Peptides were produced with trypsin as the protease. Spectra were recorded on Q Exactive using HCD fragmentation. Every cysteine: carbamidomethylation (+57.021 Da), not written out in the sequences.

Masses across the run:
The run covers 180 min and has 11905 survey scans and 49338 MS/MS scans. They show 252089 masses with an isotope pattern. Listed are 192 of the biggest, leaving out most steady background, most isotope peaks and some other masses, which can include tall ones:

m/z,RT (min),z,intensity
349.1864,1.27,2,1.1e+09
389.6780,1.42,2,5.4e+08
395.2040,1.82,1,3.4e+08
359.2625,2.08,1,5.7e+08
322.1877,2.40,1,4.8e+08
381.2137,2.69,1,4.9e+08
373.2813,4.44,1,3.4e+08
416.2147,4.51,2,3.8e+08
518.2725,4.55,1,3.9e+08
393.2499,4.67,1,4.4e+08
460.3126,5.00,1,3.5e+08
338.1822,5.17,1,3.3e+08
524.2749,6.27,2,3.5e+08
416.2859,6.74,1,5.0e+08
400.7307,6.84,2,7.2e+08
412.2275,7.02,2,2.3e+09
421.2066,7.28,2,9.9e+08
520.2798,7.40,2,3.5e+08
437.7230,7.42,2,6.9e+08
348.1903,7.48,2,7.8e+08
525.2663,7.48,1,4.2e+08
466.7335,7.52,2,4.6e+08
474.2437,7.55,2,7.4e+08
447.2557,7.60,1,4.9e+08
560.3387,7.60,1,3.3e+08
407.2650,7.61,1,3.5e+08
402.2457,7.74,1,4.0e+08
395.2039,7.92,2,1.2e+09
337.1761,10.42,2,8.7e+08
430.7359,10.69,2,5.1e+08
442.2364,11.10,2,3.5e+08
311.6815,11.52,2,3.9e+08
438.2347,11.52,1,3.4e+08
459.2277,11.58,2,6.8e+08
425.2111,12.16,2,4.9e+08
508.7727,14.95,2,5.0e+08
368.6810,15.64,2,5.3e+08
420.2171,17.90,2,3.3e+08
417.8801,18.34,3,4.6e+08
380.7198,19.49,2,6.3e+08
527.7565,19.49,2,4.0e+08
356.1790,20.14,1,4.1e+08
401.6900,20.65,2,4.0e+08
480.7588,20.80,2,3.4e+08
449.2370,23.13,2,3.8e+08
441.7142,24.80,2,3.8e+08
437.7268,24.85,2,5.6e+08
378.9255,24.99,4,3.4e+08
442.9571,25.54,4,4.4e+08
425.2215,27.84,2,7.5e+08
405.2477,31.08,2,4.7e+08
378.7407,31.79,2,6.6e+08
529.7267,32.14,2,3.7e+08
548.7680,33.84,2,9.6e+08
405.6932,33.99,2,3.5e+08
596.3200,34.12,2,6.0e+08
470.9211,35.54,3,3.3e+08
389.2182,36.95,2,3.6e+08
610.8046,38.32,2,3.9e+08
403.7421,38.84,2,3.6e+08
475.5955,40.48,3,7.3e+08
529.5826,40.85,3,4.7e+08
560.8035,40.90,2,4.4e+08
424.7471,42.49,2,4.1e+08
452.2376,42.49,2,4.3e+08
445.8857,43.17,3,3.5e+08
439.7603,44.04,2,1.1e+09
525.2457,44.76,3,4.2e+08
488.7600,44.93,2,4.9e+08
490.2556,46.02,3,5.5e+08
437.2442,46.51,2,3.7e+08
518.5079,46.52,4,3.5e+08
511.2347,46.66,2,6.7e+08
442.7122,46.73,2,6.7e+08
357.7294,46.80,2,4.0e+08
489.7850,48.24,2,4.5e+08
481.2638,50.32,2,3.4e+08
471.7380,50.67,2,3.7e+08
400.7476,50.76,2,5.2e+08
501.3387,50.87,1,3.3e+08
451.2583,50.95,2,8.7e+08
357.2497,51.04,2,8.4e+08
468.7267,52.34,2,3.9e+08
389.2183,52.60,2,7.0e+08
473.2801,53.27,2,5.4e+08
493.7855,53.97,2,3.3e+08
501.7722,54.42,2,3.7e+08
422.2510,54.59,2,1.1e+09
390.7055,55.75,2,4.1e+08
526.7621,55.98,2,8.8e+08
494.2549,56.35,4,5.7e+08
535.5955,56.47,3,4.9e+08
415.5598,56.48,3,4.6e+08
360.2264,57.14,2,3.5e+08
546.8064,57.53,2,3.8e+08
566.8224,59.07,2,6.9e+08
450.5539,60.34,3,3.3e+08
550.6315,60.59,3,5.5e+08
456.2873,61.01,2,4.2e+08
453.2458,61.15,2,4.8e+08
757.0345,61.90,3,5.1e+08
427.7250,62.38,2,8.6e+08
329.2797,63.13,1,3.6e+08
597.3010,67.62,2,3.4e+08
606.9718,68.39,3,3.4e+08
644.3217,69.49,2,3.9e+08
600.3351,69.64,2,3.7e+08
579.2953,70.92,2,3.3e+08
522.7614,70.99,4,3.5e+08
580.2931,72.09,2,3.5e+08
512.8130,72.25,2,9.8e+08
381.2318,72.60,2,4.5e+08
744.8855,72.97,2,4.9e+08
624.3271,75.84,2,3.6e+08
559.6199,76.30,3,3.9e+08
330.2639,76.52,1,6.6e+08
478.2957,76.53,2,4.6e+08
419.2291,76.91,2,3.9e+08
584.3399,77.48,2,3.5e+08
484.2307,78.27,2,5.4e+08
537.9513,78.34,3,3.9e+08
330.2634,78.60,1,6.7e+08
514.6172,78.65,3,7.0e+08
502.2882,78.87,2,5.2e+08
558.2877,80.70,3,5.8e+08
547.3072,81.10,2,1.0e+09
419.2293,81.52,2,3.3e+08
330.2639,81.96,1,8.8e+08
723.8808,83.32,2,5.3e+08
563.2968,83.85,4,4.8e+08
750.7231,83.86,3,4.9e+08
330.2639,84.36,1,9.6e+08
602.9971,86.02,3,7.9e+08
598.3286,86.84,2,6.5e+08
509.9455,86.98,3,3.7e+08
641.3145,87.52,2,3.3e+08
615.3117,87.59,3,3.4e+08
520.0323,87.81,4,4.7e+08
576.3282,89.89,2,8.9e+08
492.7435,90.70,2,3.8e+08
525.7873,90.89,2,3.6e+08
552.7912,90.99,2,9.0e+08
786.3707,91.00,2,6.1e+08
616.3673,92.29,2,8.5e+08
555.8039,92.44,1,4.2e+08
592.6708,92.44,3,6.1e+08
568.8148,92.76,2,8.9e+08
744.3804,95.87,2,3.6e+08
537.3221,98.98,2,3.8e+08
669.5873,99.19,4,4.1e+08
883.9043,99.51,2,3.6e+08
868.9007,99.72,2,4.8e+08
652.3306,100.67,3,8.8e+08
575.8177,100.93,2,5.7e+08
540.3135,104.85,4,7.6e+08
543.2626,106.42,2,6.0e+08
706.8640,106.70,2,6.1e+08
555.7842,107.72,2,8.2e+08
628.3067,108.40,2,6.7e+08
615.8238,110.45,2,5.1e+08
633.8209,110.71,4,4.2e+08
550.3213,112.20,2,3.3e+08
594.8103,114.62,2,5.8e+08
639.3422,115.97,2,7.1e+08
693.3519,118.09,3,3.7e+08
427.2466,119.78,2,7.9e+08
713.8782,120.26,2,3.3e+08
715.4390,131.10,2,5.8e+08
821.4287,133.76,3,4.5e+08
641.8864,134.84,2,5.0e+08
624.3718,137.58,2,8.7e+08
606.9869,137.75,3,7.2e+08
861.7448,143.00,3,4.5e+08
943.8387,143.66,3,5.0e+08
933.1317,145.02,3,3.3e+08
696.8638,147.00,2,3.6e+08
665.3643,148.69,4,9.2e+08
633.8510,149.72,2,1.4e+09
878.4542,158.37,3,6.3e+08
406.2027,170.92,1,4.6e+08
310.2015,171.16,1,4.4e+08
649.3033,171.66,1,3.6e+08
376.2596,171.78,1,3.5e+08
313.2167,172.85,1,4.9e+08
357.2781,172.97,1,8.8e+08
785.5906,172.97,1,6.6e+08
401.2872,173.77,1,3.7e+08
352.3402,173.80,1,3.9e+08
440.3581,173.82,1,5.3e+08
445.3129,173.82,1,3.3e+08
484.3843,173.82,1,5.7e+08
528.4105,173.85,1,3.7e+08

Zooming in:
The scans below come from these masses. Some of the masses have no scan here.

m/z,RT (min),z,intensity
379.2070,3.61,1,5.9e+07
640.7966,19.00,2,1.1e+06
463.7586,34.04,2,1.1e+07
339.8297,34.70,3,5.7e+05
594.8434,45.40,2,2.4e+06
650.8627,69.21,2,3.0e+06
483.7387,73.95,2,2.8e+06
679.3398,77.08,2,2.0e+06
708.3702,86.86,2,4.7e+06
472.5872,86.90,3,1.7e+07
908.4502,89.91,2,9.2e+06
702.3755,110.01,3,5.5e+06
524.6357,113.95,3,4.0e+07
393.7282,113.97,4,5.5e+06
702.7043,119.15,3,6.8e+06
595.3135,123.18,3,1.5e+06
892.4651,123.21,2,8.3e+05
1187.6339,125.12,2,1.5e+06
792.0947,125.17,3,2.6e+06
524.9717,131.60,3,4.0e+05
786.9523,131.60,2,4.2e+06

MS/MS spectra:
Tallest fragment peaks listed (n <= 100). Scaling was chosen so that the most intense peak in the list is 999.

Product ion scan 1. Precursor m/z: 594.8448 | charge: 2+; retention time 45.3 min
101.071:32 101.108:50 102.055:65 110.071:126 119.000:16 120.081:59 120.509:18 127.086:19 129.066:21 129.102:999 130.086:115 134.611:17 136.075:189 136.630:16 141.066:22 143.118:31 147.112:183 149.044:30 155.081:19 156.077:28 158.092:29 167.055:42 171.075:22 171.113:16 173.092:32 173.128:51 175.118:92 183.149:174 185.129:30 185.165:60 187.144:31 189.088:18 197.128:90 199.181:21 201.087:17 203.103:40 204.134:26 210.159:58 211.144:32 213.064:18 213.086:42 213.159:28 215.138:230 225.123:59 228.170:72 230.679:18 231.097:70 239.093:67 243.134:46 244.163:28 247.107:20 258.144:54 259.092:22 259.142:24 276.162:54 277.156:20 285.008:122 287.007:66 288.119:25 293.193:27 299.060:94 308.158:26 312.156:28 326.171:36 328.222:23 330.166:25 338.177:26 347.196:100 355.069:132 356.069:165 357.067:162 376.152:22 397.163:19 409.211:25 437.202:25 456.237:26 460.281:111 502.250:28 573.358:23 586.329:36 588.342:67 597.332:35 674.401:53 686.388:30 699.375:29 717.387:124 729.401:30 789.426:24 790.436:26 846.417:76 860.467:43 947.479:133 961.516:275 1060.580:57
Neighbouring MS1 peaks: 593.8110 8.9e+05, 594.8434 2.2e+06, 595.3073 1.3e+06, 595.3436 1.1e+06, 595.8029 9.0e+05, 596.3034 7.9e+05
Best candidate: KVTADTLLAEK 99%
Marked peaks: y1 (147.11), y3 (347.20), y4 (460.28), y5 (573.36), y6 (674.40), y7 (789.43), y8 (860.47), y9 (961.52), y10 (1060.58), b2 (228.17), b5++ (258.14), b7 (729.40), y1-H2O (129.10), y1-NH3 (130.09), y3-NH3 (330.17), b2-H2O (210.16), b2-NH3 (211.14), a1 (101.11), precursor-NH3++ (586.33), internal TAD (288.12), internal TLL (328.22), immonium E (102.06)

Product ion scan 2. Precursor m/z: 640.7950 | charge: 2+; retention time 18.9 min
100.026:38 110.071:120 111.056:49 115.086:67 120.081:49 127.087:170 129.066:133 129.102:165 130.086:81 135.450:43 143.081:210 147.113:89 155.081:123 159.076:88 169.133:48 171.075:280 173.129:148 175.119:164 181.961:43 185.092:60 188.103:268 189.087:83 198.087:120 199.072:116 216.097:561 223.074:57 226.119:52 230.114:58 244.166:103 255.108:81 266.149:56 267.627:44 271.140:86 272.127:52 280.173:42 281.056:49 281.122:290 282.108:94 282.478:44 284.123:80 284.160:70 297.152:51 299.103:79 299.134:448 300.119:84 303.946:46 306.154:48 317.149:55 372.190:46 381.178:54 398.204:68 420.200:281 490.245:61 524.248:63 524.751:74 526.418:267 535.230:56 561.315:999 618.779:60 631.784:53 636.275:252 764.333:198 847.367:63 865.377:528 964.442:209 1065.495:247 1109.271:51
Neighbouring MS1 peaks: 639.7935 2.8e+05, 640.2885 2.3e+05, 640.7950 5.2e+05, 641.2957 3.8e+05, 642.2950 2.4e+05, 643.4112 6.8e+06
Best candidate: NTTVTQTDNMR 99%
Marked peaks: y1 (175.12), y2 (306.15), y3 (420.20), y4 (535.23), y5 (636.28), y6 (764.33), y7 (865.38), y8 (964.44), y9 (1065.50), b2 (216.10), b3 (317.15), y7-H2O (847.37), y9-H2O++ (524.25), b2-H2O (198.09), b2-NH3 (199.07), b3-H2O (299.13), b3-NH3 (300.12), b4-H2O (398.20), a2 (188.10), precursor-H2O++ (631.78), internal TQ (230.11), y9-H2O++ 13C (524.75)

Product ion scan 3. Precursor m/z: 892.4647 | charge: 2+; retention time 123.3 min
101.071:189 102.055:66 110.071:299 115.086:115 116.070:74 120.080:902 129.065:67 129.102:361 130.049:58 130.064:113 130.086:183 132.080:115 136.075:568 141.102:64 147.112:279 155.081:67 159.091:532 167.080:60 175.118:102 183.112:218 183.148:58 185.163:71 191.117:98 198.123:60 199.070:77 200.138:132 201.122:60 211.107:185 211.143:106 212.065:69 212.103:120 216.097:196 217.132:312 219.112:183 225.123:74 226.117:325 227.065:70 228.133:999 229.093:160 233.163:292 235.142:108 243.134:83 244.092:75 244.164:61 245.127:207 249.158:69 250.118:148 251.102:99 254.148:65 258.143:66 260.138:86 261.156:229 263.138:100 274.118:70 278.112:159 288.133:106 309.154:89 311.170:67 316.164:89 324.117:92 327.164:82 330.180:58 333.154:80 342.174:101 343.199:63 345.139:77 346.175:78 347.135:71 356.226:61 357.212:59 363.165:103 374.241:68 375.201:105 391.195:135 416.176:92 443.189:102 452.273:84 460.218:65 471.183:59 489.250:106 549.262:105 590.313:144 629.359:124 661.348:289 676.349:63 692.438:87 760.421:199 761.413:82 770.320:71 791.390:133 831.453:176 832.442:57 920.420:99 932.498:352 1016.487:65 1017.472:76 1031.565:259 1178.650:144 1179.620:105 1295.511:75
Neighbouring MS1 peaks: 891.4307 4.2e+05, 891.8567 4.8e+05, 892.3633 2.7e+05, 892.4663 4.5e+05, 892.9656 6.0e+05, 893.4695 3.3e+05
Best candidate: LNYSQFVTAVATDQVK 99%
Marked peaks: y1 (147.11), y3 (374.24), y5 (590.31), y6 (661.35), y7 (760.42), y8 (831.45), y9 (932.50), y10 (1031.57), b2 (228.13), b3 (391.20), y1-H2O (129.10), y1-NH3 (130.09), y3-H2O (356.23), y3-NH3 (357.21), b2-NH3 (211.11), b4-H2O (460.22), a2 (200.14), internal TAVA (343.20), internal TDQ (345.14), internal SQF (363.17), internal QFV (375.20), internal ATDQ (416.18), immonium Q (101.07), immonium F (120.08), immonium Y (136.08)

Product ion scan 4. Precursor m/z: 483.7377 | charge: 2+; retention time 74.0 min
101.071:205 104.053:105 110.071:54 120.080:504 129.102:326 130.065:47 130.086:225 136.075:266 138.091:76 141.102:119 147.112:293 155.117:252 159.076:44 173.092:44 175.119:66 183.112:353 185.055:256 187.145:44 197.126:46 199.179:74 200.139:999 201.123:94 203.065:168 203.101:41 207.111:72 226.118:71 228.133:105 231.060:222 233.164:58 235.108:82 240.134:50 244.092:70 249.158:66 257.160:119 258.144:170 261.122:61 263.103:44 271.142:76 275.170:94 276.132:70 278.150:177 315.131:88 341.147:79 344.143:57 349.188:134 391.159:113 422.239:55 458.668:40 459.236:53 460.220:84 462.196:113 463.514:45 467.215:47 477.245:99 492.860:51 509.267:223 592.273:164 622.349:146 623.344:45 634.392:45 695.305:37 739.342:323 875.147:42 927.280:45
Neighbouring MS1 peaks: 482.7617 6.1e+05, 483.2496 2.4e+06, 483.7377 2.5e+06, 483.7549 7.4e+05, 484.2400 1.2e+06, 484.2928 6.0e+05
Best candidate: NLFDQAMK 98%
Marked peaks: y1 (147.11), y2 (278.15), y3 (349.19), y4 (477.25), y5 (592.27), y6 (739.34), b2 (228.13), y1-H2O (129.10), y1-NH3 (130.09), y2-NH3 (261.12), y4-H2O (459.24), y4-NH3 (460.22), a2 (200.14), internal DQA (315.13), internal FDQ (391.16), internal FDQA (462.20), immonium Q (101.07), immonium M (104.05), immonium F (120.08)

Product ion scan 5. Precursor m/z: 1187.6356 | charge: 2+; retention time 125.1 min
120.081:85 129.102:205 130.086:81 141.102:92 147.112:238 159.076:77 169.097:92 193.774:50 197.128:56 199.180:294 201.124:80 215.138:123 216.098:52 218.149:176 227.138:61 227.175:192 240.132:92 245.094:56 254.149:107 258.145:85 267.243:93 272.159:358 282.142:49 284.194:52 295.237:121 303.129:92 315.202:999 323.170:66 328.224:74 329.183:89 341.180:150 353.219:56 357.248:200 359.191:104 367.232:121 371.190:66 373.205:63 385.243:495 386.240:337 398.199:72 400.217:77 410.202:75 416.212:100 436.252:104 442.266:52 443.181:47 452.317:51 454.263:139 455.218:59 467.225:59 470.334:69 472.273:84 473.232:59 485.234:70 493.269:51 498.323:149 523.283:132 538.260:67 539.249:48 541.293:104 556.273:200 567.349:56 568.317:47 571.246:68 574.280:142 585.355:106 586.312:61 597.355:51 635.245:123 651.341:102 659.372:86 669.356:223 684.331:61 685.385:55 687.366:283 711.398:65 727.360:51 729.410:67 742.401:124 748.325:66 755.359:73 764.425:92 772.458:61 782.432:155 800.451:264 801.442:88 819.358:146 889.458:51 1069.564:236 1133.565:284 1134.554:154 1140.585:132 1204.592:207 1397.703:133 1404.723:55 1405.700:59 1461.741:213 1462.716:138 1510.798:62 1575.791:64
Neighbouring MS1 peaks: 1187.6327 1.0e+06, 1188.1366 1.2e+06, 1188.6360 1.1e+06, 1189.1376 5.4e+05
Best candidate: IITGLSSGALASVAPMFGGELSPAK 99%
Marked peaks: y1 (147.11), y2 (218.15), y3 (315.20), y11 (1133.57), y12 (1204.59), y15 (1461.74), b2 (227.18), b3 (328.22), b4 (385.24), b5 (498.32), b6 (585.36), b8 (729.41), b9 (800.45), y1-H2O (129.10), y1-NH3 (130.09), y2-NH3 (201.12), b4-H2O (367.23), b6-H2O (567.35), b8-H2O (711.40), b9-H2O (782.43), a2 (199.18), a4 (357.25), a5 (470.33), a9 (772.46), internal SGA (216.10), internal GLS-H2O (240.13), internal ITG-H2O (254.15), internal GLS (258.15), internal ITG (272.16), internal SSGA (303.13), internal SGAL (329.18), internal TGLS (359.19), immonium F (120.08)

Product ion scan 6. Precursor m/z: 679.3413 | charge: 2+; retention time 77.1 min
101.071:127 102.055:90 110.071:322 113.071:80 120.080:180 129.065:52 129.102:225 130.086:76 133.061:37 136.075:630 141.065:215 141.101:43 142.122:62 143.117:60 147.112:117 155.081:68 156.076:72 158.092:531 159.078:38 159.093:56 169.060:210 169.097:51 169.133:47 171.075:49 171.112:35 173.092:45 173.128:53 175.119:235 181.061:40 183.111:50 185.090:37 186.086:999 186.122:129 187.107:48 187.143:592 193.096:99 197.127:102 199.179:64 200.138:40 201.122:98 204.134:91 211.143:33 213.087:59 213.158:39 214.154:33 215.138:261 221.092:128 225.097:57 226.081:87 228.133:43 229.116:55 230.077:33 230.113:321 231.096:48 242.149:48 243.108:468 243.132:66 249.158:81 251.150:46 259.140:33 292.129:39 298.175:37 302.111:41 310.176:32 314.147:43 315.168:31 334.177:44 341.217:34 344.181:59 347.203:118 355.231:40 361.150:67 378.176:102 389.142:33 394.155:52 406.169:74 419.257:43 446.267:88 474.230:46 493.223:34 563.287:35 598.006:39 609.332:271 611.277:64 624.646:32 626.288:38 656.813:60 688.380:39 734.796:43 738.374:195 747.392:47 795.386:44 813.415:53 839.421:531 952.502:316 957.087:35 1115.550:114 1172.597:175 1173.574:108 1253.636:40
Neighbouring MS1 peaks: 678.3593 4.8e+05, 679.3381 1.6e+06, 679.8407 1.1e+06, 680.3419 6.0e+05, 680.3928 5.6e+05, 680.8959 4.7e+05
Best candidate: NAGYLTEYVATR 99%
Marked peaks: y1 (175.12), y3 (347.20), y4 (446.27), y5 (609.33), y6 (738.37), y7 (839.42), y8 (952.50), y9 (1115.55), y10 (1172.60), b2 (186.09), b3 (243.11), b4 (406.17), y2-NH3 (259.14), b2-NH3 (169.06), b3-H2O (225.10), b3-NH3 (226.08), b4-NH3 (389.14), a2 (158.09), a4 (378.18), internal AG-CO (101.07), internal AG (129.07), internal VA-CO (143.12), internal AT-H2O (155.08), internal VA (171.11), internal AT (173.09), internal LT-CO (187.14), internal GY-CO (193.10), internal LT-H2O (197.13), internal TE-H2O (213.09), internal LT (215.14), internal GY (221.09), internal TE (231.10), internal AGY (292.13), internal LTE (344.18), internal TEY (394.16), internal TEYV (493.22), immonium E (102.06), immonium Y (136.08)

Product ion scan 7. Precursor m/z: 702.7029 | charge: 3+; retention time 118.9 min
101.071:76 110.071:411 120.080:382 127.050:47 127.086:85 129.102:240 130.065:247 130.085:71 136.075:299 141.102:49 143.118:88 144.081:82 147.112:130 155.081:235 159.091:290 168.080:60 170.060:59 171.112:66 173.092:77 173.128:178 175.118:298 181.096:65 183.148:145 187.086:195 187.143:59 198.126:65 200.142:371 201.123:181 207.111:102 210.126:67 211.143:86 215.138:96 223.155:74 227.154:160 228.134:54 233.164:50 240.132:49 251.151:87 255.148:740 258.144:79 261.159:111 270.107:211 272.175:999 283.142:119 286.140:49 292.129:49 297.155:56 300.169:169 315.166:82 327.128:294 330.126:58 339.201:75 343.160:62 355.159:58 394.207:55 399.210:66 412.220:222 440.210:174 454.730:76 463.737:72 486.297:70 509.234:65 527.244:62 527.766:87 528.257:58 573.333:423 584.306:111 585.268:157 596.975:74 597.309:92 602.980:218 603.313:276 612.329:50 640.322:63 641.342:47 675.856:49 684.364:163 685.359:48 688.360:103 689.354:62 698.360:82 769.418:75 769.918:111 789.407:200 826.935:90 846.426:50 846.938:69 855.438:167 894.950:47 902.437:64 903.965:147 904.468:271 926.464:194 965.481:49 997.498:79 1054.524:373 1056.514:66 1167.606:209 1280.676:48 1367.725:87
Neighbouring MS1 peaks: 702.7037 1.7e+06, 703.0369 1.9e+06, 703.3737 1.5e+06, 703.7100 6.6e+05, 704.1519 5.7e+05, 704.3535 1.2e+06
Best candidate: WLPGN(deam)GISIIGAHTDSPTLR 98%
Marked peaks: y1 (175.12), y4 (486.30), y5 (573.33), y6 (688.36), y7 (789.41), y8 (926.46), y8++ (463.74), y9 (997.50), y10 (1054.52), y10++ (527.77), y11 (1167.61), y11++ (584.31), y13 (1367.73), y13++ (684.36), y15++ (769.42), y16++ (826.94), y17++ (855.44), y18++ (903.97), y18+++ (602.98), b2 (300.17), y8-H2O++ (454.73), y13-NH3++ (675.86), y17-H2O++ (846.43), a2 (272.18), internal GIS-H2O (240.13), internal GIS (258.14), internal PGN(deam) (270.11), internal N(deam)GI (286.14), internal PGN(deam)G (327.13), internal GN(deam)GI (343.16), internal PGN(deam)GI (440.21), internal PGN(deam)GIS (527.24), immonium H (110.07), immonium W (159.09), y18+++ 13C (603.31), y15++ 13C (769.92), y18++ 13C (904.47)

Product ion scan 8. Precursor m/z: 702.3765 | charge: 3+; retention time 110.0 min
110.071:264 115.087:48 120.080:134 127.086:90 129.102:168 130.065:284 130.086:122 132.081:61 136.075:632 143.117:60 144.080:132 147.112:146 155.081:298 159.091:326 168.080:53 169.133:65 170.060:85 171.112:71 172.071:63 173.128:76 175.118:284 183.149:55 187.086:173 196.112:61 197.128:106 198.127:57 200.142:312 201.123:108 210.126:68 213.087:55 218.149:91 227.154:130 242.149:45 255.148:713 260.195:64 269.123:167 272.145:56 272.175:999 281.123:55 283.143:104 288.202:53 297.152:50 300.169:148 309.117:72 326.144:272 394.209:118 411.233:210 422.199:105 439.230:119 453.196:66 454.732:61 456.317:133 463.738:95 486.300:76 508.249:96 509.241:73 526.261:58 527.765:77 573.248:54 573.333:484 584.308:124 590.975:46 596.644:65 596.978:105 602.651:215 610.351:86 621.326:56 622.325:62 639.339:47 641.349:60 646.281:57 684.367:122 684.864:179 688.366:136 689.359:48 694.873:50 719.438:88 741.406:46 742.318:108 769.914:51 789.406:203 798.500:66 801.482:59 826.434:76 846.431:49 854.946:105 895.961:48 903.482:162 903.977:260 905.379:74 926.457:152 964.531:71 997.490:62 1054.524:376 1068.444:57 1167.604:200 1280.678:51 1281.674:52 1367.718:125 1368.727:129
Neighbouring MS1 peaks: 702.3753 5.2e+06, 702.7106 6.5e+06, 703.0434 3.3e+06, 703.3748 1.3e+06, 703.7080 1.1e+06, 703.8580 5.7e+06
Compared with scan 7, this peptide measures about 0.98 Da lighter. Recurring here: scan 7's y8++, y9, y10, y10++, y11, y11++, y13 and y13++. Moved by the same mass, divided by the ion's charge: that scan's y16++ to 826.43, y17++ to 854.95, y18++ to 903.48, y18+++ to 602.65.
Best candidate: WLPGNGISIIGAHTDSPTLR 99%
Marked peaks: y1 (175.12), y2 (288.20), y4 (486.30), y5 (573.33), y6 (688.37), y7 (789.41), y8 (926.46), y8++ (463.74), y9 (997.49), y10 (1054.52), y10++ (527.77), y11 (1167.60), y11++ (584.31), y12 (1280.68), y13 (1367.72), y13++ (684.37), y16++ (826.43), y17++ (854.95), y18++ (903.48), y18+++ (602.65), b2 (300.17), y8-H2O++ (454.73), y17-NH3++ (846.43), a2 (272.18), internal IGA (242.15), internal PGN (269.12), internal PGNG (326.14), internal PGNGI (439.23), internal PGNGIS (526.26), immonium H (110.07), immonium W (159.09), y13++ 13C (684.86), y18++ 13C (903.98), y12 13C (1281.67), y13 13C (1368.73)

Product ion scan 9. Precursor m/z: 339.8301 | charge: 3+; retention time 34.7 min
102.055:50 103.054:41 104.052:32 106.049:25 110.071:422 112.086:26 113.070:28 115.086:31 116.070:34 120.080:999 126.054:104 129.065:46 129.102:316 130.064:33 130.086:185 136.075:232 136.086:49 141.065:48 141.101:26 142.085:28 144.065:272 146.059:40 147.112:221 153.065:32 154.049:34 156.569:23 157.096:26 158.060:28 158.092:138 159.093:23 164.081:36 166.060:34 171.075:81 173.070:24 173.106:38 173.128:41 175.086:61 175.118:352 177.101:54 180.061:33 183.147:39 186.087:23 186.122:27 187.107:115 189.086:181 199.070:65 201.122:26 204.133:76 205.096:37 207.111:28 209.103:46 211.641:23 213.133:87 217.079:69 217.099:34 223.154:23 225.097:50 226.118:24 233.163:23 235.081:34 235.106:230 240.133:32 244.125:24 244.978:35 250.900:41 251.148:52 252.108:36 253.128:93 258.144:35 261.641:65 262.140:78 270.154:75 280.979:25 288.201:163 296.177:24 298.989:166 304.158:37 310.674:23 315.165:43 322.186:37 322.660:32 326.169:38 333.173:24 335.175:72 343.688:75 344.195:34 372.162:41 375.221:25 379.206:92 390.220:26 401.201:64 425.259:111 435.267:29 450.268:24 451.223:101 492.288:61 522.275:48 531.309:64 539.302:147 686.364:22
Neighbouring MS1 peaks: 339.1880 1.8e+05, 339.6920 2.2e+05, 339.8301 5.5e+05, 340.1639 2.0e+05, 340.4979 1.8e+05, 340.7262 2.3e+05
Best candidate: DTDFNHLR 99%
Marked peaks: y1 (175.12), y2 (288.20), y3 (425.26), y3++ (213.13), y4 (539.30), y4++ (270.15), y5 (686.36), y5++ (343.69), y6++ (401.20), b2 (217.08), y1-NH3 (158.09), y4-NH3 (522.28), y4-NH3++ (261.64), y5-NH3++ (335.18), b2-H2O (199.07), a2 (189.09), internal HL-CO (223.15), internal HL (251.15), internal NH (252.11), immonium H (110.07), immonium R-NH3 (112.09), immonium F (120.08), y1-NH3 13C (159.09)

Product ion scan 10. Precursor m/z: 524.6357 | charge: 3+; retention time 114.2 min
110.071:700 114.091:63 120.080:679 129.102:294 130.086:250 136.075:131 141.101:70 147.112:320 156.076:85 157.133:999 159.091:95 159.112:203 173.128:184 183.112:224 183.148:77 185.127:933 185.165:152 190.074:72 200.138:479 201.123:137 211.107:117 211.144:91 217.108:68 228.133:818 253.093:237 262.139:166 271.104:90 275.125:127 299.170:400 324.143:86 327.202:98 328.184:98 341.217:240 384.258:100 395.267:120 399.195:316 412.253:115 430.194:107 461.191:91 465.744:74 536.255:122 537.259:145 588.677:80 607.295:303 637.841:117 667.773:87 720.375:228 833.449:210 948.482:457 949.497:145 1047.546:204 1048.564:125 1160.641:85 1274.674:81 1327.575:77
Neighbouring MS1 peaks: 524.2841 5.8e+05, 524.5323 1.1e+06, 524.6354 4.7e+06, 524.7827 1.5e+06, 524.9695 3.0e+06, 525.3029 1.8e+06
Best candidate: IALNLVDIIAHHDK 99%
Marked peaks: y1 (147.11), y2 (262.14), y3 (399.20), y4 (536.26), y5 (607.30), y6 (720.38), y7 (833.45), y8 (948.48), y9 (1047.55), y10 (1160.64), y11 (1274.67), y11++ (637.84), b2 (185.13), b4 (412.25), y1-H2O (129.10), y1-NH3 (130.09), y8-H2O++ (465.74), a2 (157.13), a4 (384.26), internal LN-CO (200.14), internal LN (228.13), internal HD (253.09), internal HH (275.13), internal ALN (299.17), internal NLV (327.20), internal LVD (328.18), internal LNL (341.22), immonium H (110.07)

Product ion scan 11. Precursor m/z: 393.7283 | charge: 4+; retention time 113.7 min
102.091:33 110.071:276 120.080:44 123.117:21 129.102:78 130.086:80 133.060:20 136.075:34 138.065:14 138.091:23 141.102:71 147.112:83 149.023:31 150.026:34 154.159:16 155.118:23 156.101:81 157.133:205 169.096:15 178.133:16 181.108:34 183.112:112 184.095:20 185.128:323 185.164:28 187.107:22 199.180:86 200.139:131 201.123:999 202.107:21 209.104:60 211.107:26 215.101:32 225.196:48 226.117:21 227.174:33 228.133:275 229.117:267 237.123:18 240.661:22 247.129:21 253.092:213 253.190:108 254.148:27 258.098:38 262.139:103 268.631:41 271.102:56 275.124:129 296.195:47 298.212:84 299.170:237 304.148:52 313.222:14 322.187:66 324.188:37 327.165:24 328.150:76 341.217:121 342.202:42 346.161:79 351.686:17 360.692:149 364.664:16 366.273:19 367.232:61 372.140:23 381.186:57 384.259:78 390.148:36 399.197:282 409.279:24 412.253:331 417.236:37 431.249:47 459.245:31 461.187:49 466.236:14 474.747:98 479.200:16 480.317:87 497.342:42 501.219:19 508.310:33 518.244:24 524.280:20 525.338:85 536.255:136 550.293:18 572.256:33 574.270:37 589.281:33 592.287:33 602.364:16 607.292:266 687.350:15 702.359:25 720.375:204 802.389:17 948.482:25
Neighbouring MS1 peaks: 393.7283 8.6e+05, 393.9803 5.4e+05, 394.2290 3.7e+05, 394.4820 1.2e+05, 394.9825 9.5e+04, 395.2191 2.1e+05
Same neutral mass as scan 10, in a different charge state. The peaks in common include that scan's b4, y1, y2, y3, y4, y5, y6 and y8.
Best candidate: IALNLVDIIAHHDK 99%
Marked peaks: y1 (147.11), y2 (262.14), y3 (399.20), y4 (536.26), y4++ (268.63), y5 (607.29), y5++ (304.15), y6 (720.38), y6++ (360.69), y7++ (417.24), y8 (948.48), y8++ (474.75), y9++ (524.28), b2 (185.13), b3 (298.21), b4 (412.25), b5 (525.34), y1-H2O (129.10), y1-NH3 (130.09), y3-H2O (381.19), y4-H2O (518.24), y5-H2O (589.28), y6-H2O (702.36), y6-H2O++ (351.69), y8-NH3++ (466.24), b5-NH3 (508.31), a2 (157.13), a4 (384.26), a5 (497.34), internal ALN (299.17), internal IAH (322.19), internal LNL (341.22), internal DII (342.20), internal AHH (346.16), internal HHD (390.15), internal IAHH (459.25), internal AHHD (461.19), immonium H (110.07)

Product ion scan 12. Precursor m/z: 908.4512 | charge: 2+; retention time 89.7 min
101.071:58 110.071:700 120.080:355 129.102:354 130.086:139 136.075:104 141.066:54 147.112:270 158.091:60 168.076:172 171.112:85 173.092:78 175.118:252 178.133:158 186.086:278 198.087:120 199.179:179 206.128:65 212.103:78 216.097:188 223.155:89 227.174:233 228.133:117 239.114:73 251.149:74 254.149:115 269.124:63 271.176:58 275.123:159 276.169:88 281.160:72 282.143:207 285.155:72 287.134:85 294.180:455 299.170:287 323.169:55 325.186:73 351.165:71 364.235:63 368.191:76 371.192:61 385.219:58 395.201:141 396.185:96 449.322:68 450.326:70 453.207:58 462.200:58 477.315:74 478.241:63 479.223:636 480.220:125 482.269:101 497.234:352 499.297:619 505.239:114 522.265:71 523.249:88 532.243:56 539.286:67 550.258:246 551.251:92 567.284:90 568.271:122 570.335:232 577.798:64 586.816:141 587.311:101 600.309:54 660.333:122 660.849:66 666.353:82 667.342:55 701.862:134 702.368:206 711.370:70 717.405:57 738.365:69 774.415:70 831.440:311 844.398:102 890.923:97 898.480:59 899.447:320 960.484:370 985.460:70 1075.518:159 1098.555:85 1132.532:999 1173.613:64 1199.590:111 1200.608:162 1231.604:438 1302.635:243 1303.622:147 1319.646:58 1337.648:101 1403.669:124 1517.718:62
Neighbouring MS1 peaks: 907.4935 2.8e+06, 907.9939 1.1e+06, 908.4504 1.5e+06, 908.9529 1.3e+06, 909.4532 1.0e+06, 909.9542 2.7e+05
Best candidate: QGLNTAVGDEGGFAPNLR 99%
Marked peaks: y1 (175.12), y4 (499.30), y5 (570.34), y6 (717.41), y7 (774.42), y8 (831.44), y9 (960.48), y10 (1075.52), y11 (1132.53), y12 (1231.60), y13 (1302.64), y14 (1403.67), y15 (1517.72), b2 (186.09), b3 (299.17), b10 (985.46), y3-NH3 (385.22), y4-NH3 (482.27), b2-H2O (168.08), b3-H2O (281.16), b3-NH3 (282.14), b4-H2O (395.20), b4-NH3 (396.19), b5-NH3 (497.23), b6-H2O (567.28), b6-NH3 (568.27), b7-H2O (666.35), b7-NH3 (667.34), a1 (101.07), a2 (158.09), a3 (271.18), precursor-H2O++ (899.45), internal GL (171.11), internal TA (173.09), internal NT-H2O (198.09), internal PN (212.10), internal NT (216.10), internal LN (228.13), internal NTA-H2O (269.12), internal GLN (285.16), internal NTA (287.13), internal PNL (325.19), immonium F (120.08)

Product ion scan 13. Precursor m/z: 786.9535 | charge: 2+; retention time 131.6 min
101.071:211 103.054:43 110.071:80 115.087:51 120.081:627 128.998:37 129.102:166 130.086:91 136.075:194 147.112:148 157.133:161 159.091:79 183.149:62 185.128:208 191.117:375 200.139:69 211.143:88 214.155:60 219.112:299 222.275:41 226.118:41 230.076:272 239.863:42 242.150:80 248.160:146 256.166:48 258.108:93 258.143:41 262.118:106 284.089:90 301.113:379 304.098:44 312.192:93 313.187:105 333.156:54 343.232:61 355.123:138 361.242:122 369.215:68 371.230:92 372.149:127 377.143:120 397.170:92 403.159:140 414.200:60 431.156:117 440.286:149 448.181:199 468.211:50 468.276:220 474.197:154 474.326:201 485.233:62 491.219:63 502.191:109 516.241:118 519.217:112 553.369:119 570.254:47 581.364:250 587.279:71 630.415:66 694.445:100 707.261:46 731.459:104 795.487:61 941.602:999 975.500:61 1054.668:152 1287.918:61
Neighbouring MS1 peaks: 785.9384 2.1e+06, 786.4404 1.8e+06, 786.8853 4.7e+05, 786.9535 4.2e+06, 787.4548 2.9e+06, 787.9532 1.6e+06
Best candidate: AFNDALPLTGVILTK 99%
Marked peaks: y1 (147.11), y2 (248.16), y3 (361.24), y4 (474.33), y6 (630.42), y7 (731.46), y9 (941.60), b2 (219.11), b3 (333.16), b4 (448.18), b5 (519.22), y1-H2O (129.10), y1-NH3 (130.09), y3-H2O (343.23), b4-NH3 (431.16), b5-NH3 (502.19), a2 (191.12), internal AL-CO (157.13), internal LP-CO (183.15), internal AL (185.13), internal LP (211.14), internal ND (230.08), internal TGV (258.14), internal FN (262.12), internal NDA (301.11), internal PLT (312.19), internal LTGV (371.23), internal FND (377.14), internal NDAL (414.20), internal PLTGV (468.28), internal PLTGVI (581.36), immonium F (120.08)

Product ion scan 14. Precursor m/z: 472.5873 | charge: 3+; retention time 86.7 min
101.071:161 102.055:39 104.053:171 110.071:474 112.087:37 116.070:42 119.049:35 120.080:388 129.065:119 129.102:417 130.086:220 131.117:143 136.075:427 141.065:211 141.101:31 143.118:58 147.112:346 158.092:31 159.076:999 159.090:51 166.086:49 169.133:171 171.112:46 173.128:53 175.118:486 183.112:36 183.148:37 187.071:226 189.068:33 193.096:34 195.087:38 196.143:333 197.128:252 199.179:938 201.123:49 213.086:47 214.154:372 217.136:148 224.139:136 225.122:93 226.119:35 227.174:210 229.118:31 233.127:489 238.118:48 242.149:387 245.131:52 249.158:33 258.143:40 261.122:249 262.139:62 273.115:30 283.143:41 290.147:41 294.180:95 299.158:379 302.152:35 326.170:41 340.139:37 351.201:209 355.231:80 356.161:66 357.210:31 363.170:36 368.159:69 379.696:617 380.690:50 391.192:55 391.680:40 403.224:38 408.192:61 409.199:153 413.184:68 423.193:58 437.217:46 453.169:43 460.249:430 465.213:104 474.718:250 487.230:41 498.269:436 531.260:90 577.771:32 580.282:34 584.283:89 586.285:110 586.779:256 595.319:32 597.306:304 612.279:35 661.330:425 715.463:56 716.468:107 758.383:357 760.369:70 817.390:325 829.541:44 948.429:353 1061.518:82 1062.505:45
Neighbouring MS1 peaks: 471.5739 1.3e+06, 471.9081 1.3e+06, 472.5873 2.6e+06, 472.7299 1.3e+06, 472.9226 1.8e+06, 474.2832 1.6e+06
Best candidate: ILQIMGYHGLDR 99%
Marked peaks: y1 (175.12), y2 (290.15), y3 (403.22), y4 (460.25), y5 (597.31), y5++ (299.16), y6 (760.37), y6++ (380.69), y7 (817.39), y7++ (409.20), y8 (948.43), y8++ (474.72), y9 (1061.52), y9++ (531.26), b2 (227.17), b3 (355.23), y1-NH3 (158.09), y2-NH3 (273.12), y5-NH3 (580.28), y10-H2O++ (586.29), y10-NH3++ (586.78), a2 (199.18), internal IMG (302.15), internal HGLD (423.19), internal IMGY (465.21), immonium Q (101.07), immonium M (104.05), immonium H (110.07), immonium R-NH3 (112.09), immonium Y (136.08)

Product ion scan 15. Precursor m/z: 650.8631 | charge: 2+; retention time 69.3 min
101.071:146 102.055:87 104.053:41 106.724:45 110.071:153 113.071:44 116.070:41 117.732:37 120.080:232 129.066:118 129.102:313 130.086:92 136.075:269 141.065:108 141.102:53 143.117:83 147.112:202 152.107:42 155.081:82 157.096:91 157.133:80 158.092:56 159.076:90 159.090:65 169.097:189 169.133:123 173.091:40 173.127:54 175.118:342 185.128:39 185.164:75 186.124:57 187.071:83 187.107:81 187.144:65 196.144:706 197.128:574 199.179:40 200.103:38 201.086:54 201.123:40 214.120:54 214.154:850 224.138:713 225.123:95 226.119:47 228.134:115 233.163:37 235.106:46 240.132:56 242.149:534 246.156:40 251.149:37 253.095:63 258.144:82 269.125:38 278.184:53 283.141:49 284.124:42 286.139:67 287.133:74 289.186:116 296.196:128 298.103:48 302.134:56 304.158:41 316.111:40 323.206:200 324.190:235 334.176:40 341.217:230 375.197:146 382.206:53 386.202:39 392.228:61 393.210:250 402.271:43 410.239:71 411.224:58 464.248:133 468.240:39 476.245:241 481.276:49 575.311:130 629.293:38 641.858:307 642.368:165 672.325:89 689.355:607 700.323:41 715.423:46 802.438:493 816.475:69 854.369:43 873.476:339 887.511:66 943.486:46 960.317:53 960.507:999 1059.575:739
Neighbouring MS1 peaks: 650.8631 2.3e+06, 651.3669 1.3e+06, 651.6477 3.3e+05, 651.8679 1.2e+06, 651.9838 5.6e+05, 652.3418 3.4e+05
Best candidate: QLVSAINVTAER 99%
Marked peaks: y1 (175.12), y2 (304.16), y3 (375.20), y4 (476.25), y5 (575.31), y6 (689.36), y7 (802.44), y8 (873.48), y9 (960.51), y10 (1059.58), b2 (242.15), b3 (341.22), y1-NH3 (158.09), y2-NH3 (287.13), y6-NH3 (672.33), y7-NH3++ (393.21), y9-NH3 (943.49), b2-H2O (224.14), b2-NH3 (225.12), b3-H2O (323.21), b3-NH3 (324.19), b4-H2O (410.24), b4-NH3 (411.22), b5-H2O (481.28), a1 (101.07), a2 (214.15), precursor-H2O++ (641.86), internal SA-H2O (141.07), internal TA-H2O (155.08), internal AI-CO (157.13), internal SA (159.08), internal VS-H2O (169.10), internal TA (173.09), internal VT-CO (173.13), internal AI (185.13), internal VS (187.11), internal AE (201.09), internal VT (201.12), internal IN (228.13), internal VSA-H2O (240.13), internal VSA (258.14), internal TAE-H2O (284.12), internal TAE (302.13), internal SAIN (386.20), immonium E (102.06)
Likely also present: VGEEATEAIIAAK (2+), giving y1 (147.11), b2 (157.10), b3 (286.14), y3 (289.19), y4 (402.27), y8 (816.48), y9 (887.51)

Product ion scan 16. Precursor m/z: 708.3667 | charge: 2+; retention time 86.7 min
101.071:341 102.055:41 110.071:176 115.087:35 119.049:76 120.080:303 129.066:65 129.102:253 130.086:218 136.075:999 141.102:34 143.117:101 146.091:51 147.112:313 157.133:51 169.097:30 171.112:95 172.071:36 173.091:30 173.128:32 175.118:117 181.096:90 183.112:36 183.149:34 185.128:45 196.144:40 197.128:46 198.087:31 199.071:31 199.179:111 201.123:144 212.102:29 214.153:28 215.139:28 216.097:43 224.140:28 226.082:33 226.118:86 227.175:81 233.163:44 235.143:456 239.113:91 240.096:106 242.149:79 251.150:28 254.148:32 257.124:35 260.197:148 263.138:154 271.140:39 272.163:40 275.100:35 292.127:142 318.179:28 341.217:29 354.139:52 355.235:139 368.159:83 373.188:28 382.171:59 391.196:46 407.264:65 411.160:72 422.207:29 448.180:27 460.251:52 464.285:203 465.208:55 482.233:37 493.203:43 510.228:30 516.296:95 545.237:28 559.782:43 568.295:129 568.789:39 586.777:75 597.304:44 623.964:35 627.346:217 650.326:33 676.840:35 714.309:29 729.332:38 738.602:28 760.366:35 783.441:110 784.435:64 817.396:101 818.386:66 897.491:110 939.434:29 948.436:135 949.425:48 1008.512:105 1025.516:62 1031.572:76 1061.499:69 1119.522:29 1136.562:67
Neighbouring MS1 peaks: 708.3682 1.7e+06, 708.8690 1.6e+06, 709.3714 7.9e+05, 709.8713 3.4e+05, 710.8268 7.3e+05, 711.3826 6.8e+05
The same neutral mass as scan 14, in a different charge state and at about the same time. The peaks in common include scan 14's b3, y1, y4, y5, y6, y7, y8 and y9.
Best candidate: ILQIMGYHGLDR 90%
Marked peaks: y1 (175.12), y4 (460.25), y5 (597.30), y6 (760.37), y7 (817.40), y8 (948.44), y9 (1061.50), b2 (227.18), b3 (355.24), y10-NH3++ (586.78), a2 (199.18), internal QIM (373.19), immonium Q (101.07), immonium H (110.07), immonium Y (136.08)

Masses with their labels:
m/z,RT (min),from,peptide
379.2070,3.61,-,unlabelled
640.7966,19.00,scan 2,NTTVTQTDNMR
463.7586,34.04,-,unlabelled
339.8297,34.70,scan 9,DTDFNHLR
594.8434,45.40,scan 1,KVTADTLLAEK
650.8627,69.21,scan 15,QLVSAINVTAER
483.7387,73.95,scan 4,NLFDQAMK
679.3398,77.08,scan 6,NAGYLTEYVATR
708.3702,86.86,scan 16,ILQIMGYHGLDR
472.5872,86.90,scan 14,ILQIMGYHGLDR
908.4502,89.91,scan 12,QGLNTAVGDEGGFAPNLR
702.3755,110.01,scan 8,WLPGNGISIIGAHTDSPTLR
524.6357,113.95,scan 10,IALNLVDIIAHHDK
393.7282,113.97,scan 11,IALNLVDIIAHHDK
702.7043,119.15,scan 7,WLPGN(deam)GISIIGAHTDSPTLR
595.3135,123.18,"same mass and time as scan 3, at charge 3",LNYSQFVTAVATDQVK
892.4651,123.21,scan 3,LNYSQFVTAVATDQVK
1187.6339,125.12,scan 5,IITGLSSGALASVAPMFGGELSPAK
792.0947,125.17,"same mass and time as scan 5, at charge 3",IITGLSSGALASVAPMFGGELSPAK
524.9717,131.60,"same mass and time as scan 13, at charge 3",AFNDALPLTGVILTK
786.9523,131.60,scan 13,AFNDALPLTGVILTK